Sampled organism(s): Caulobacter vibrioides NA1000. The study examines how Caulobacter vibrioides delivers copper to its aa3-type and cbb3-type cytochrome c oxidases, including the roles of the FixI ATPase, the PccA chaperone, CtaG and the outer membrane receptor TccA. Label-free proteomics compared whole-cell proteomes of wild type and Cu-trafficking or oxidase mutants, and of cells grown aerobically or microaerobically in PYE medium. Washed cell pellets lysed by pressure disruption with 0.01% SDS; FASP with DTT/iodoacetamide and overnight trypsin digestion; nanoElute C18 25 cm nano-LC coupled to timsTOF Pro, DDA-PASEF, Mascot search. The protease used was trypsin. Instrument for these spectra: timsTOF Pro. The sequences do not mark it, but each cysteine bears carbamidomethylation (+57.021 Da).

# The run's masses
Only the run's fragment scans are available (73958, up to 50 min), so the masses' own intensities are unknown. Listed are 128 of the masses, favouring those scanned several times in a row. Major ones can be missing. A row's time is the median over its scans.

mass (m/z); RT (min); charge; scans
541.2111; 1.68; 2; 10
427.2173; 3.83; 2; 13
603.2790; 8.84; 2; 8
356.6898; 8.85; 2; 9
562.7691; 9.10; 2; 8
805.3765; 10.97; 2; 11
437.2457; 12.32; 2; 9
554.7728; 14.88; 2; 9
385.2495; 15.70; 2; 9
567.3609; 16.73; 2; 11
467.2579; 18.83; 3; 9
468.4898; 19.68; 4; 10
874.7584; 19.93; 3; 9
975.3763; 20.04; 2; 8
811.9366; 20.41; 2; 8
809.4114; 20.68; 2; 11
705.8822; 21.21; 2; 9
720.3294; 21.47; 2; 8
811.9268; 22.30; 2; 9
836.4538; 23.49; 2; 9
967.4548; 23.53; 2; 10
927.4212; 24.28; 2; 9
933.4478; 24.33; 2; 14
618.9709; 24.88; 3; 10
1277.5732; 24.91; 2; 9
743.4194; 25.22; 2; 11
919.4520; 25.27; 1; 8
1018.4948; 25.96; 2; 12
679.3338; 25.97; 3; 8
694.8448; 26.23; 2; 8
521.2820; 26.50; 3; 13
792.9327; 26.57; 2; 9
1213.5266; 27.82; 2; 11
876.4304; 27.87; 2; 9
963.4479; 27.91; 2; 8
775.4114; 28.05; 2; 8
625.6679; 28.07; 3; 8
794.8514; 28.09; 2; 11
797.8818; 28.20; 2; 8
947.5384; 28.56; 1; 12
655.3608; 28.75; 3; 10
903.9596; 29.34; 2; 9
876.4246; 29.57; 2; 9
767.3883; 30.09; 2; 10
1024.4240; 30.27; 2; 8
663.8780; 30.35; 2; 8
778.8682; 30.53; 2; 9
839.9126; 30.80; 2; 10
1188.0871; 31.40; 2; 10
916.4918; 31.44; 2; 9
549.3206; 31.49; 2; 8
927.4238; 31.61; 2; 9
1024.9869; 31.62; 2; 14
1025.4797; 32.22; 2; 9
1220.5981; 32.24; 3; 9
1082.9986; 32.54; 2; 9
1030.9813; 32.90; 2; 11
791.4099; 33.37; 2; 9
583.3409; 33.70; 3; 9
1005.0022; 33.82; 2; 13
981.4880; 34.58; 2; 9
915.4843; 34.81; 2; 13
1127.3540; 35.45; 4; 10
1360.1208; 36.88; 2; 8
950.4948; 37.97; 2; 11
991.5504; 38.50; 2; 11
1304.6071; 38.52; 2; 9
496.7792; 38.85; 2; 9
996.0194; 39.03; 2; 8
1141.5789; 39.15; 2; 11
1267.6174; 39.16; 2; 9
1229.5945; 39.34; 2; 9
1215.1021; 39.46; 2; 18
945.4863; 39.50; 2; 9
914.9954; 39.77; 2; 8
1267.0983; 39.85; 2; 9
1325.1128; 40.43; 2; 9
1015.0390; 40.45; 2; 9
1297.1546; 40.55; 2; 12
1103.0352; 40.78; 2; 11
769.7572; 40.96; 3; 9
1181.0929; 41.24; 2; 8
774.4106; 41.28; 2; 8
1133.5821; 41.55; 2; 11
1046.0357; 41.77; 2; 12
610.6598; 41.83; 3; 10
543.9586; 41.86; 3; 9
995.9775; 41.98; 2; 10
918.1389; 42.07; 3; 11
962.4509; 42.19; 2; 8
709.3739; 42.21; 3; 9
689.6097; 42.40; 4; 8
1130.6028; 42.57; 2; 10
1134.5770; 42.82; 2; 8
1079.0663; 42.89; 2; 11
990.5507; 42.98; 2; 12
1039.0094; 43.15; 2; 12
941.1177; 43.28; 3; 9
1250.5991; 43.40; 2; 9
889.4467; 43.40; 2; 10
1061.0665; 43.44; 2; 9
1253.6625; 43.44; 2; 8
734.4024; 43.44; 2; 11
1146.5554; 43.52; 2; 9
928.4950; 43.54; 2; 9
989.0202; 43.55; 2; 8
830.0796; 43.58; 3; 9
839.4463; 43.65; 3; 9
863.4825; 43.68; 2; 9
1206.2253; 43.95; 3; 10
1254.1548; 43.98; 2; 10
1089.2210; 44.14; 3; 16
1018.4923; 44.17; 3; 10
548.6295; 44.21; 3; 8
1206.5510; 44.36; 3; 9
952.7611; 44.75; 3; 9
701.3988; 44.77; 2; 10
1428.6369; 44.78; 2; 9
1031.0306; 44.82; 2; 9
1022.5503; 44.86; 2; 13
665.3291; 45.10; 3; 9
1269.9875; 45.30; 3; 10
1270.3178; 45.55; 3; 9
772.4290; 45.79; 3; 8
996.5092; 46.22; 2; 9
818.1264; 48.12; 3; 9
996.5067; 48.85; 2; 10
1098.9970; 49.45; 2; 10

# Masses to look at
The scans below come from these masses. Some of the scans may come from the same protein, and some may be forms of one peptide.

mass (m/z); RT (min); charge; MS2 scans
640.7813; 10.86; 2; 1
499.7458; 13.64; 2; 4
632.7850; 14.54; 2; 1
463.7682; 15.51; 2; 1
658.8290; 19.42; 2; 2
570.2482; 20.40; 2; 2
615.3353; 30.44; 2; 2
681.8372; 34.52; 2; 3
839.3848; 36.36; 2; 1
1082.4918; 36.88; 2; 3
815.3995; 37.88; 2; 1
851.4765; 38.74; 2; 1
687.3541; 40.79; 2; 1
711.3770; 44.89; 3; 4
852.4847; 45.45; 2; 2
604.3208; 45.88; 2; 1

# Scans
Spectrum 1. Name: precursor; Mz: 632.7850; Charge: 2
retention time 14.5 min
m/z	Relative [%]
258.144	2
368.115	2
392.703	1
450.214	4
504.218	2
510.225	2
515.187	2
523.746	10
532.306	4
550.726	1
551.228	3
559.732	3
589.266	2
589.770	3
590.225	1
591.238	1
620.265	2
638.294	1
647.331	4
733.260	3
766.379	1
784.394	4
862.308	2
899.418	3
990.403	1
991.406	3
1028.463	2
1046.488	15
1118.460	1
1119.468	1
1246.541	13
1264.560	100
Leading candidate: SMFDHDEKQK
Conf.: almost certain, 99%
Marked peaks:
y2-17 258.14
y6^2 392.70
y7^2 450.21
internal-FDHD 515.19
y8^2 523.75
y4 532.31
b9-18^2 550.73
b9-17^2 551.23
b9^2 559.73
y9^2 589.27
y5 647.33
b6 733.26
y6-18 766.38
y6 784.39
b7 862.31
y7 899.42
b8 990.40
y8-18 1028.46
y8 1046.49
b9 1118.46
b9+i 1119.47
precursor 1264.56

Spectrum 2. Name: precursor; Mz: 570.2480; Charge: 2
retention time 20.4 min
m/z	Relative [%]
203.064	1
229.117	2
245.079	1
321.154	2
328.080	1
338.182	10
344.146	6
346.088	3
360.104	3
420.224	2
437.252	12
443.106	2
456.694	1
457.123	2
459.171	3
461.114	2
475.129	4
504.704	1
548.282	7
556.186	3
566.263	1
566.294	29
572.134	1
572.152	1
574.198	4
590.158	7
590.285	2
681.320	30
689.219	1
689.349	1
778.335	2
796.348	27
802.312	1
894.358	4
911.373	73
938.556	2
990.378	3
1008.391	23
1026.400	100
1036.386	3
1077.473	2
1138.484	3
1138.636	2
Leading candidate: IDDDDEVYR
Conf.: almost certain, 99%
Marked peaks:
b2 229.12
internal-DE 245.08
y2-17 321.15
y2 338.18
b3 344.15
internal-DDD 346.09
internal-DDE 360.10
y3-17 420.22
y3 437.25
b4 459.17
internal-DDDD 461.11
internal-DDDE 475.13
y8-18^2 504.70
y4-18 548.28
b5-18 556.19
y4 566.29
b5 574.20
y5 681.32
y6-18 778.34
y6 796.35
b7 802.31
y7-17 894.36
y7 911.37
y8-18 1008.39
y8 1026.40

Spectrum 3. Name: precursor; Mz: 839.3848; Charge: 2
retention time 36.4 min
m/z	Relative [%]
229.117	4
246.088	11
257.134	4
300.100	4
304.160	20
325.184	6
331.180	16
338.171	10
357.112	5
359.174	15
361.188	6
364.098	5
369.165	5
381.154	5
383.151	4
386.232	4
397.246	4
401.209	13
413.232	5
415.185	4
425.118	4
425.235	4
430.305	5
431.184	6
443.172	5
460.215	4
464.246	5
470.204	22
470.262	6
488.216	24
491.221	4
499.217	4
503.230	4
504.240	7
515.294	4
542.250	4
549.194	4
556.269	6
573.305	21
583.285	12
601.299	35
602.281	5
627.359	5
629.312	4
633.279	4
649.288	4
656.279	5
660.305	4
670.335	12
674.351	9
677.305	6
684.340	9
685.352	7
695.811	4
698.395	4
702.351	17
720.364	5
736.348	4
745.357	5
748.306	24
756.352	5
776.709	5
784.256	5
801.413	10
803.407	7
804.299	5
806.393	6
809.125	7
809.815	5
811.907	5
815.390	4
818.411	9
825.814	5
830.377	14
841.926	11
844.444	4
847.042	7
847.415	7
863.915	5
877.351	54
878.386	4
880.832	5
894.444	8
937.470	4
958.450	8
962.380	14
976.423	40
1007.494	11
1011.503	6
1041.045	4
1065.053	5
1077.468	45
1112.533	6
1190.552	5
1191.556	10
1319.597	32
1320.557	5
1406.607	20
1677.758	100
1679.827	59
Leading candidate: GMGLEITVEDEAEER
Conf.: almost certain, 99%
Marked peaks:
b3 246.09
y2 304.16
a4 331.18
b4 359.17
b5-18 470.20
b5 488.22
y4 504.24
a6 573.31
b6-18 583.29
b6 601.30
y5 633.28
y11^2 660.31
a7 674.35
b7-18 684.34
b7 702.35
y13-18^2 736.35
y13^2 745.36
y6 748.31
b8 801.41
precursor-18^2 830.38
y7 877.35
y8 976.42
y9 1077.47
y10 1190.55
y11 1319.60
precursor 1677.76

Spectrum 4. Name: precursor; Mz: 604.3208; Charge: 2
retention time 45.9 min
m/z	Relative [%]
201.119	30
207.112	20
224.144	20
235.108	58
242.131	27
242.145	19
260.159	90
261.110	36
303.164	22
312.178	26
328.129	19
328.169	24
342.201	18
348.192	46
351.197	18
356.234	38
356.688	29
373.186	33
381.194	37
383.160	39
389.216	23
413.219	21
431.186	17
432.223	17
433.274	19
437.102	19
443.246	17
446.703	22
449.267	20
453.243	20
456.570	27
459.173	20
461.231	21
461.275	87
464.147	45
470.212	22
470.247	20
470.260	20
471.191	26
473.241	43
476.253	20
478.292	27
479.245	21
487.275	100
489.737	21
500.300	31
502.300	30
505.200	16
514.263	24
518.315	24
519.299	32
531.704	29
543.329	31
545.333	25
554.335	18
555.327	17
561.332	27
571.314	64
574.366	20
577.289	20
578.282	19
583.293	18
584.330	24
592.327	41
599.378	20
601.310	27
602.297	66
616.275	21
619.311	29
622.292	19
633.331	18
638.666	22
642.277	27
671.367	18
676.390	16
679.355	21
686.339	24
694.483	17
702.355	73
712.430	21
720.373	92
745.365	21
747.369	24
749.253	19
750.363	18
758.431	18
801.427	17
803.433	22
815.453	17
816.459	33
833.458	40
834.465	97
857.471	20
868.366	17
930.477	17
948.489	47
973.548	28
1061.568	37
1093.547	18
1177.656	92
Leading candidate: SFLLQMIDLQ
Conf.: almost certain, 99%
Marked peaks:
a2 207.11
b2 235.11
y2 260.16
internal-IDL 342.20
b3 348.19
b4 461.28
y4-18 470.26
internal-MIDL 473.24
internal-FLLQ 502.30
y5 619.31
b6 720.37
y6 747.37
b7-18 815.45
b7 833.46
b8-18 930.48
b8 948.49
b9 1061.57

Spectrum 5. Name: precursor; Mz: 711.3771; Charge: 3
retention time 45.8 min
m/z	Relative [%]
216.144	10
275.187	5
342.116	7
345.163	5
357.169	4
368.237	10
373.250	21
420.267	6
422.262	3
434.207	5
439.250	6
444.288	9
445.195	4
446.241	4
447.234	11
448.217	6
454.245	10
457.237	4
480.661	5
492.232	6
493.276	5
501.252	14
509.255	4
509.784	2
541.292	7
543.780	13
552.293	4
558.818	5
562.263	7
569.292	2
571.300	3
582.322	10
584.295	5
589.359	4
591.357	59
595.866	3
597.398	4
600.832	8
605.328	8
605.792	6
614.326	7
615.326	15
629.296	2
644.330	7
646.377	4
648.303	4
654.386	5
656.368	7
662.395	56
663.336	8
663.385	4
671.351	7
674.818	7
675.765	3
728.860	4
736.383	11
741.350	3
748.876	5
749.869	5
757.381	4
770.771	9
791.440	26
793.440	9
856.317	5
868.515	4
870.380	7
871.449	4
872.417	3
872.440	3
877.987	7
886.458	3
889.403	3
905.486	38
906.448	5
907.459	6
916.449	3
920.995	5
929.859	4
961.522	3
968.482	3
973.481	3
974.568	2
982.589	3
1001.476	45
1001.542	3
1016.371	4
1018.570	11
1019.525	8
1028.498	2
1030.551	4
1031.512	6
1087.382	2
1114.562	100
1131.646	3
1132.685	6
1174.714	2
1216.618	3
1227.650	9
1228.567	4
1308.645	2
Leading candidate: LEKGETLDDILNEAFAVVR
Conf.: almost certain, 99%
Marked peaks:
y3 373.25
y4 444.29
internal-TLDD 445.20
b9-18^2 492.23
b9^2 501.25
y9^2 509.78
y5 591.36
b11-18^2 605.33
b11^2 614.33
y11-17^2 615.33
y6 662.40
b12^2 671.35
y7 791.44
b16-18^2 871.45
y16-18^2 872.44
b8 886.46
y8 905.49
a9 973.48
b9 1001.48
y9-17 1001.54
y9 1018.57
b10 1114.56
y10 1131.65
b11 1227.65

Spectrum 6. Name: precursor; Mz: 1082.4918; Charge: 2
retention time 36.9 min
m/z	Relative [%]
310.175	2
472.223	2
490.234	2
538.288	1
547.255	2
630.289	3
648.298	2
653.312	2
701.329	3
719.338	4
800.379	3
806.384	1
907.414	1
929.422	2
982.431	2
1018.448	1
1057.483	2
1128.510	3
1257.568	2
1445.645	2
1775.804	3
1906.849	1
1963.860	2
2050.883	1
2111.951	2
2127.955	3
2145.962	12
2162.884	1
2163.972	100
Leading candidate: LSGMTGTASTEAQEFDDIYK
Conf.: almost certain, 99%
Marked peaks:
y2 310.18
b5-18 472.22
b5 490.23
y4 538.29
b6 547.26
b7-18 630.29
b7 648.30
y5 653.31
b8-18 701.33
b8 719.34
y6 800.38
b9 806.38
b10 907.41
y7 929.42
y18^2 982.43
b11-18 1018.45
y8 1057.48
y9 1128.51
y10 1257.57
y12 1445.65
y16 1775.80
y17 1906.85
y18 1963.86
y19 2050.88
precursor 2163.97

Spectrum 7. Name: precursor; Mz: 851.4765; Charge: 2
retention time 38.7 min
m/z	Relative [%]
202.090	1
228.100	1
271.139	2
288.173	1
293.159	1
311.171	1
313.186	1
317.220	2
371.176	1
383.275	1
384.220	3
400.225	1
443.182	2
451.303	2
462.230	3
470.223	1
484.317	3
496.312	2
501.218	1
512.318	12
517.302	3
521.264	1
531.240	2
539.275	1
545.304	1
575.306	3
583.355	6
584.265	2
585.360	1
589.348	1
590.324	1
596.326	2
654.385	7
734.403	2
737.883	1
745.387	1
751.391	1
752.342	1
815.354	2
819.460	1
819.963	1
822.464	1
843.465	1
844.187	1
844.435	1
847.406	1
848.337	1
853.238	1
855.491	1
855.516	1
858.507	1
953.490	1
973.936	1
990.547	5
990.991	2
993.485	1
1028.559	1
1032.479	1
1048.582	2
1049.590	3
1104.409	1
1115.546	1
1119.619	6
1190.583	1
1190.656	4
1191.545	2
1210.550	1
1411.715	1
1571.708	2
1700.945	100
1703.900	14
Leading candidate: KAQALAAGGLFVLGTER
Conf.: highly likely, 90%
Marked peaks:
b3-17 311.17
y4 462.23
b5 512.32
y5 575.31
b6 583.36
b7 654.39
y10 1048.58
y10+i 1049.59
y11 1119.62
y12 1190.66

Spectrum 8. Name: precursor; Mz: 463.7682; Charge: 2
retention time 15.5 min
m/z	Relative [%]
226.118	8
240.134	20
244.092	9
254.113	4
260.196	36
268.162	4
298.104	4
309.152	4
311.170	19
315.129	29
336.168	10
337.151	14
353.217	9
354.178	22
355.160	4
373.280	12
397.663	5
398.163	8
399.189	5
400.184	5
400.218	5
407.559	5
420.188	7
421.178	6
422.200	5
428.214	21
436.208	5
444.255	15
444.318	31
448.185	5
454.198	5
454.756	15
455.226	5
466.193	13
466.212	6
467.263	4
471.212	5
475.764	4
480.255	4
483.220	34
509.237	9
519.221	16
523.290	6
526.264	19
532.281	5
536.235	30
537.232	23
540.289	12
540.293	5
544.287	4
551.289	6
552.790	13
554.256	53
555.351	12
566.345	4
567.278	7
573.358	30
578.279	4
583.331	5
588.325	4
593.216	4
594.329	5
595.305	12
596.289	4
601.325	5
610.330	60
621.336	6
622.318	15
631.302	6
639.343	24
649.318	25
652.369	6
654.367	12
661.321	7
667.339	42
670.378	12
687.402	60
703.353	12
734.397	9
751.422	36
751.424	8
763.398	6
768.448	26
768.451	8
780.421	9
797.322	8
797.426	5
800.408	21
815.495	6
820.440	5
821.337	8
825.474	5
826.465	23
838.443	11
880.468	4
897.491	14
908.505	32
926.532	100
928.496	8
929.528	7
Leading candidate: (pyro)-EKNEAILK
Conf.: highly likely, 90%
Marked peaks:
b2 240.13
y2 260.20
internal-NEA 315.13
b3-18 336.17
b3-17 337.15
b3 354.18
y3 373.28
internal-NEAI 428.21
y4 444.32
a4 455.23
b4-17 466.19
b4 483.22
a5 526.26
b5-17 537.23
b5 554.26
y5-18 555.35
y5 573.36
a6 639.34
b6 667.34
y6-17 670.38
y6 687.40
b7-17 763.40
b7 780.42
y7 815.50
precursor 926.53

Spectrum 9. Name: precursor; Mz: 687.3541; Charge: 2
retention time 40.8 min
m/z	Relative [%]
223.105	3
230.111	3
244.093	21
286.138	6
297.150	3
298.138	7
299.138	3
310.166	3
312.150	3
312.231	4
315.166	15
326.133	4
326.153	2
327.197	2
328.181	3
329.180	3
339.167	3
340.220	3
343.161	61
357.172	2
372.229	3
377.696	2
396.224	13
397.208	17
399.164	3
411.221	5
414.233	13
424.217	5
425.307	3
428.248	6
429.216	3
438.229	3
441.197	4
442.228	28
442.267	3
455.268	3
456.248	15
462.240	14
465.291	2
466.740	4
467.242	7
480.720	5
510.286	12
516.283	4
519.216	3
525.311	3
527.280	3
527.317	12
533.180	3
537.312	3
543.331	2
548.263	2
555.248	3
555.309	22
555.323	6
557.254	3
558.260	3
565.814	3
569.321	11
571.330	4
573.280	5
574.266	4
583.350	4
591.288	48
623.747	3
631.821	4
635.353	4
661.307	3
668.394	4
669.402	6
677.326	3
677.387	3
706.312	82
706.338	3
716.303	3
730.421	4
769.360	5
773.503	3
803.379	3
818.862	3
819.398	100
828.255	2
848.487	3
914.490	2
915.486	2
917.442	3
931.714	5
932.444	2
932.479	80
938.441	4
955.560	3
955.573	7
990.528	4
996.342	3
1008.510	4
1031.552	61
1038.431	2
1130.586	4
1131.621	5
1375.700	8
Leading candidate: GGEVVLIDEFT(-h2o)GR
Conf.: highly likely, 85%
Competing matches: anything else (less likely, 15%)
Marked peaks:
b3 244.09
internal-GEV 286.14
a4 315.17
b4 343.16
a5 414.23
b5-18 424.22
b5 442.23
y4 462.24
y8^2 466.74
y9^2 516.28
a6 527.32
b6 555.31
y10^2 565.81
y5-18 573.28
y5-17 574.27
y5 591.29
b7 668.39
y6 706.31
y7 819.40
y8 932.48
y9 1031.55

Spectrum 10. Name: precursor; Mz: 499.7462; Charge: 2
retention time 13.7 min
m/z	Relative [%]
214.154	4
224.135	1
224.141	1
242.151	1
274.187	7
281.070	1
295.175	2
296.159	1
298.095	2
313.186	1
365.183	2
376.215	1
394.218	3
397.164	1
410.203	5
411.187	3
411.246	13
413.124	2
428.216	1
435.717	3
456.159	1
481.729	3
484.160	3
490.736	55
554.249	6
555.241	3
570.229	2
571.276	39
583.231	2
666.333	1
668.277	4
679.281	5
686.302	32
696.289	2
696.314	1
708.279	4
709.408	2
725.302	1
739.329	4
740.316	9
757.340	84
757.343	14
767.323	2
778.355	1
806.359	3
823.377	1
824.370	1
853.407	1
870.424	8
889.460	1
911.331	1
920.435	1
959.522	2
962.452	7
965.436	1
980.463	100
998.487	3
Leading candidate: QIADCHVR
Conf.: almost certain, 99%
Marked peaks:
a2 214.15
b2-18 224.14
b2 242.15
y2 274.19
b3-18 295.18
b3-17 296.16
internal-CH 298.10
b3 313.19
y3-17 394.22
internal-CHV 397.16
b4-18 410.20
b4-17 411.19
y3 411.25
internal-DCH 413.12
b4 428.22
y7^2 435.72
internal-ADCH 484.16
precursor-18^2 490.74
y4-17 554.25
b5-18 570.23
y4 571.28
y5 686.30
b6-17 708.28
b6 725.30
y6-18 739.33
y6-17 740.32
y6 757.34
b7-18 806.36
b7 824.37
y7 870.42
precursor 998.49

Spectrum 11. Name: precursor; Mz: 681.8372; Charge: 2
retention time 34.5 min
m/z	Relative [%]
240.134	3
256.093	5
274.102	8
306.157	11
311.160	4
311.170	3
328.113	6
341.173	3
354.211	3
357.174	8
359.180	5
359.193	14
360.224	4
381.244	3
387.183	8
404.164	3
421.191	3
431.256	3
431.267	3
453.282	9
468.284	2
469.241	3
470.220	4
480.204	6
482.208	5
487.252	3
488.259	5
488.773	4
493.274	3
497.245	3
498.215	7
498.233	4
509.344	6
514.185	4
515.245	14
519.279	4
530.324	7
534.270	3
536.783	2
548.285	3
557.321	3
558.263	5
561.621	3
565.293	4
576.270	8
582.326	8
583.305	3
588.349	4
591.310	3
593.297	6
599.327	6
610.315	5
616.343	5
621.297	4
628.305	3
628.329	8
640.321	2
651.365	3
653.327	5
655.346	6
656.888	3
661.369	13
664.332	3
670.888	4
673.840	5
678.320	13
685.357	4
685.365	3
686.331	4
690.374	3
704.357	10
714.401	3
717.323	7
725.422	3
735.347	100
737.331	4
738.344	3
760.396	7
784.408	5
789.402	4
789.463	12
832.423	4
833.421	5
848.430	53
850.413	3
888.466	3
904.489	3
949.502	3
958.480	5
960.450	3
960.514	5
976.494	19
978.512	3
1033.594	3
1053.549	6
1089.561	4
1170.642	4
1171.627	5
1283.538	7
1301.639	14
Leading candidate: GTDIQLGGSIDMR
Conf.: almost certain, 99%
Marked peaks:
b3-18 256.09
b3 274.10
y2 306.16
internal-DIQ 357.17
a4 359.19
b4 387.18
y3-17 404.16
y3 421.19
a5 487.25
b5-18 497.25
b5-17 498.22
b5 515.25
y4 534.27
y10-17^2 536.78
b6-18 610.32
y5 621.30
b6 628.33
y12^2 653.33
y6 678.32
b7 685.36
y7-18 717.32
y7 735.35
y8 848.43
y9-18 958.48
y9 976.49
y10 1089.56

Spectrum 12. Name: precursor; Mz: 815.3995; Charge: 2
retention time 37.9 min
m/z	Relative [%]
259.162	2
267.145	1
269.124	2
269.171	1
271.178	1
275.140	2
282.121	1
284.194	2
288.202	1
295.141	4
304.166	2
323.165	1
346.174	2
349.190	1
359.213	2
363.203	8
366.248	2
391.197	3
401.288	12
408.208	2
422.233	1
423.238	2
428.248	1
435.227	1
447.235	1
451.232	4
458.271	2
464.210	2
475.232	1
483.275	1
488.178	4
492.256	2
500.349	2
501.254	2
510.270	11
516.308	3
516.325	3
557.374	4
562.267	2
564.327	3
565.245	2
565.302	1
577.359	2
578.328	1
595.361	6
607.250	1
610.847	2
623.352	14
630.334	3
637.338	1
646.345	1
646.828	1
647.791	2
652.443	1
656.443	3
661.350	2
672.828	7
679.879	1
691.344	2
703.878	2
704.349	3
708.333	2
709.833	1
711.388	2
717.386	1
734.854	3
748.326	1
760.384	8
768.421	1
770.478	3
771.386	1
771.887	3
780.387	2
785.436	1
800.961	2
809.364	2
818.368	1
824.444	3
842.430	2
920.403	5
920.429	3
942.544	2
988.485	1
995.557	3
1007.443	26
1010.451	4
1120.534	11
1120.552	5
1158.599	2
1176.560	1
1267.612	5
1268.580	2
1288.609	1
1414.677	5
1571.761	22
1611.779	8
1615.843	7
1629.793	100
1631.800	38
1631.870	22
Leading candidate: SKFFLSCEDDLLR
Conf.: almost certain, 99%
Marked peaks:
y2-17 271.18
y2 288.20
b3-17 346.17
b3 363.20
y3 401.29
internal-KFF 423.24
b4-18 492.26
b4 510.27
y4 516.31
a5 595.36
b5 623.35
y6 760.38
y12^2 771.89
y7 920.40
y8 1007.44
y9 1120.53
y10 1267.61
y11 1414.68
precursor 1629.79

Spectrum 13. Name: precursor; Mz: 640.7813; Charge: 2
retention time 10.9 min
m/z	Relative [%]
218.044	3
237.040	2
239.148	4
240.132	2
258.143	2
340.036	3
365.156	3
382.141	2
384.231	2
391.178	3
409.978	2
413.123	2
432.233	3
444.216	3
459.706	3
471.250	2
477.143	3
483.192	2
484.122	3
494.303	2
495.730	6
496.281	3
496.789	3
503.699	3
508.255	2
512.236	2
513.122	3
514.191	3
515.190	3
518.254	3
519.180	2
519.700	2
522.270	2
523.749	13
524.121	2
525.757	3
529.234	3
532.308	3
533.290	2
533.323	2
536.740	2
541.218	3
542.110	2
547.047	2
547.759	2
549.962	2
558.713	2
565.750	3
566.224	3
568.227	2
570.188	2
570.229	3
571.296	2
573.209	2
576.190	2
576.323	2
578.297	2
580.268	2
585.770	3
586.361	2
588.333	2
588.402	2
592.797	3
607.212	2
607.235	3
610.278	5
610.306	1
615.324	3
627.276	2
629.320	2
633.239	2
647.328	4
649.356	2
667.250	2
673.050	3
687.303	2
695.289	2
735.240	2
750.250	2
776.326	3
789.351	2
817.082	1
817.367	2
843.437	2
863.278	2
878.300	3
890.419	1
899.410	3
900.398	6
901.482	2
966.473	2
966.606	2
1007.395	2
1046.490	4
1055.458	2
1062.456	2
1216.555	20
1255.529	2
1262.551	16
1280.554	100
Relative to scan 1, the neutral mass is about 15.99 Da heavier. Shared peaks include scan 1's y4, y5, y7, y8 and y8^2. Shifted by that mass: that scan's b7 to 878.30.
Leading candidate: SM(ox)FDHDEKQK
Conf.: highly likely, 90%
Marked peaks:
y2-17 258.14
b3 382.14
b8^2 503.70
y8^2 523.75
y4 532.31
b5-64 570.23
y5-18 629.32
y5 647.33
b7 878.30
y7 899.41
y8 1046.49
precursor 1280.55

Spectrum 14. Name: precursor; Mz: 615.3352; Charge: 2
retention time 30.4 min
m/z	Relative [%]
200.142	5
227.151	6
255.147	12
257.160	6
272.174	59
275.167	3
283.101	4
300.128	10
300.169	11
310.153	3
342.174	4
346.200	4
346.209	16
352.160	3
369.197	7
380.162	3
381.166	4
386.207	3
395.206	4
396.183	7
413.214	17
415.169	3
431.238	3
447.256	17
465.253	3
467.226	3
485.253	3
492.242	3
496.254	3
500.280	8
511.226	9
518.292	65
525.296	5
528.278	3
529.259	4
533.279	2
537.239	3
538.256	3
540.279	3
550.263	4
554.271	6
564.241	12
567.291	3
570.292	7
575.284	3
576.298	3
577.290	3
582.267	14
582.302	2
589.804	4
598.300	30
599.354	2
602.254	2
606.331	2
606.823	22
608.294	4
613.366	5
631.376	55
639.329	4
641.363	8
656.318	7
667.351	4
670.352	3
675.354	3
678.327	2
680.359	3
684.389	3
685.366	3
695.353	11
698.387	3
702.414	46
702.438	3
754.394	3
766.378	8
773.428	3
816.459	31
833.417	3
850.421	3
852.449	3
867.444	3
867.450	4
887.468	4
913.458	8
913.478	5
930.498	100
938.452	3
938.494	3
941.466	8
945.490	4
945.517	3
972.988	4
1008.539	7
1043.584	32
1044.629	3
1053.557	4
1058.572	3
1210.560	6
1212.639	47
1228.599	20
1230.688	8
Leading candidate: WLNNAIATAQK
Conf.: almost certain, 99%
Marked peaks:
y2-18 257.16
a2 272.17
y2 275.17
internal-NNA 300.13
b2 300.17
internal-LNN 342.17
y3 346.21
internal-LNNA 413.21
y4 447.26
y5-18 500.28
b4-17 511.23
y5 518.29
b5-17 582.27
precursor-18^2 606.33
precursor-17^2 606.82
y6-18 613.37
y6 631.38
b6-17 695.35
y7 702.41
b7-17 766.38
y8 816.46
b8-17 867.44
y9-17 913.48
y9 930.50
y10 1043.58

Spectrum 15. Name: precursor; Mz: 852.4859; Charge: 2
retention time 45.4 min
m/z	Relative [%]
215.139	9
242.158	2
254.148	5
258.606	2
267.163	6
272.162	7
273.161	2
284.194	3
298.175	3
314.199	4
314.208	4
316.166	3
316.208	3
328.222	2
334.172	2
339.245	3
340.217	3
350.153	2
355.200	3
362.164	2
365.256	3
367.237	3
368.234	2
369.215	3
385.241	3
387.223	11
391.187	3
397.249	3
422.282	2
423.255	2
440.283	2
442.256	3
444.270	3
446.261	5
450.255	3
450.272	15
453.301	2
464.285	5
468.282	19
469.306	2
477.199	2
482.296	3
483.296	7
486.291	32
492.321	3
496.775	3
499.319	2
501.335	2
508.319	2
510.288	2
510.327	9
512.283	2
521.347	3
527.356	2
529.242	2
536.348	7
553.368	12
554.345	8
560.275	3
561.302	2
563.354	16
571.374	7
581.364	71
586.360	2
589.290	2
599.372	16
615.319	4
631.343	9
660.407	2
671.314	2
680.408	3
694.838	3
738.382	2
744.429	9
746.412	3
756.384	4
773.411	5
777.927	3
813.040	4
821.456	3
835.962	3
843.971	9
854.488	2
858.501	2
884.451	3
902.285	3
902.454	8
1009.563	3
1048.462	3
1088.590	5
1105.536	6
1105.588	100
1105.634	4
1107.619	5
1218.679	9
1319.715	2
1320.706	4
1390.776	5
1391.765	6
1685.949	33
Leading candidate: TLVATLPTYLNALEGK
Conf.: almost certain, 99%
Marked peaks:
b2 215.14
internal-VAT-18 254.15
internal-VAT 272.16
internal-LVA 284.19
b3 314.21
b4-18 367.24
b4 385.24
y4 446.26
b5-18 468.28
b5 486.29
b6-18 581.36
b6 599.37
y6 631.34
y7 744.43
precursor-17^2 843.97
y10 1105.59
y11 1218.68
y12 1319.72
y13 1390.78

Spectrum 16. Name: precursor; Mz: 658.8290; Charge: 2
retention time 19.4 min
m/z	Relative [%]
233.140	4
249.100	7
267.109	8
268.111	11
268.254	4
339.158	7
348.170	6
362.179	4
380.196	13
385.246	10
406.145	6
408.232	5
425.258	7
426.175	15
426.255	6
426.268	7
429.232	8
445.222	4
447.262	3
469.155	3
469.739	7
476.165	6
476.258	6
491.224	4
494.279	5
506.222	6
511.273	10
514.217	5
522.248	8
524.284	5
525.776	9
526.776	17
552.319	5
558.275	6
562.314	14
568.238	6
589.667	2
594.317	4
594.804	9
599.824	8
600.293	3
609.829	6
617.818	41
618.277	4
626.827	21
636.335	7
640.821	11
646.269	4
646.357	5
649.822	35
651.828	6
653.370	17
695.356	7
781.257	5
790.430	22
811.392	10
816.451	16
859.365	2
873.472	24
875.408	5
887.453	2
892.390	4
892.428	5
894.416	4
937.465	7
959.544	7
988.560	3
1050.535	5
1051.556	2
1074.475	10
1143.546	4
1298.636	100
Leading candidate: EHLM(ox)HLDHLR
Conf.: almost certain, 99%
Marked peaks:
b2-18 249.10
b2 267.11
b3-18 362.18
b3 380.20
y3-17 408.23
y3 425.26
b8-18^2 506.22
y8^2 525.78
y9^2 594.32
precursor-64^2 626.83
y5-17 636.34
b5-18 646.27
precursor-18^2 649.82
y5 653.37
y6 790.43
y7-64 873.47
b7 892.39
y7 937.47
y8 1050.54

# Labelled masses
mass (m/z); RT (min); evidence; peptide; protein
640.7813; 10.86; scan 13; SM(ox)FDHDEKQK; secA
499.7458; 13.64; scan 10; QIADCHVR; secA
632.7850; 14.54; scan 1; SMFDHDEKQK; secA
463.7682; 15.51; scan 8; (pyro)-EKNEAILK; secA
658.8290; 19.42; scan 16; EHLM(ox)HLDHLR; secA
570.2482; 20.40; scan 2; IDDDDEVYR; secA
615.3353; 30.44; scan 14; WLNNAIATAQK; secA
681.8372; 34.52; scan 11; GTDIQLGGSIDMR; secA
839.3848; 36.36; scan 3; GMGLEITVEDEAEER; secA
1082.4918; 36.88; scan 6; LSGMTGTASTEAQEFDDIYK; secA
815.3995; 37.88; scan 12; SKFFLSCEDDLLR; secA
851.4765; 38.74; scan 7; KAQALAAGGLFVLGTER; secA
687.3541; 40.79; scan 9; GGEVVLIDEFT(-h2o)GR; secA
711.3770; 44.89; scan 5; LEKGETLDDILNEAFAVVR; secA
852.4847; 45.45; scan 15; TLVATLPTYLNALEGK; secA
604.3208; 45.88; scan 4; SFLLQMIDLQ; secA

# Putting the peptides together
- Scans 1, 2, 3, 4, 5, 6, 7, 8, 9, 10, 11, 12, 13, 14, 15 and 16: 15 peptides of Protein translocase subunit SecA (secA, B8H392). These scans cover residues 53-71, 108-123, 250-259, 320-332, 377-396, 411-419, 423-438, 510-522, 532-546, 557-573, 596-608, 634-644, 776-785 and 788-797 of its 923 residues.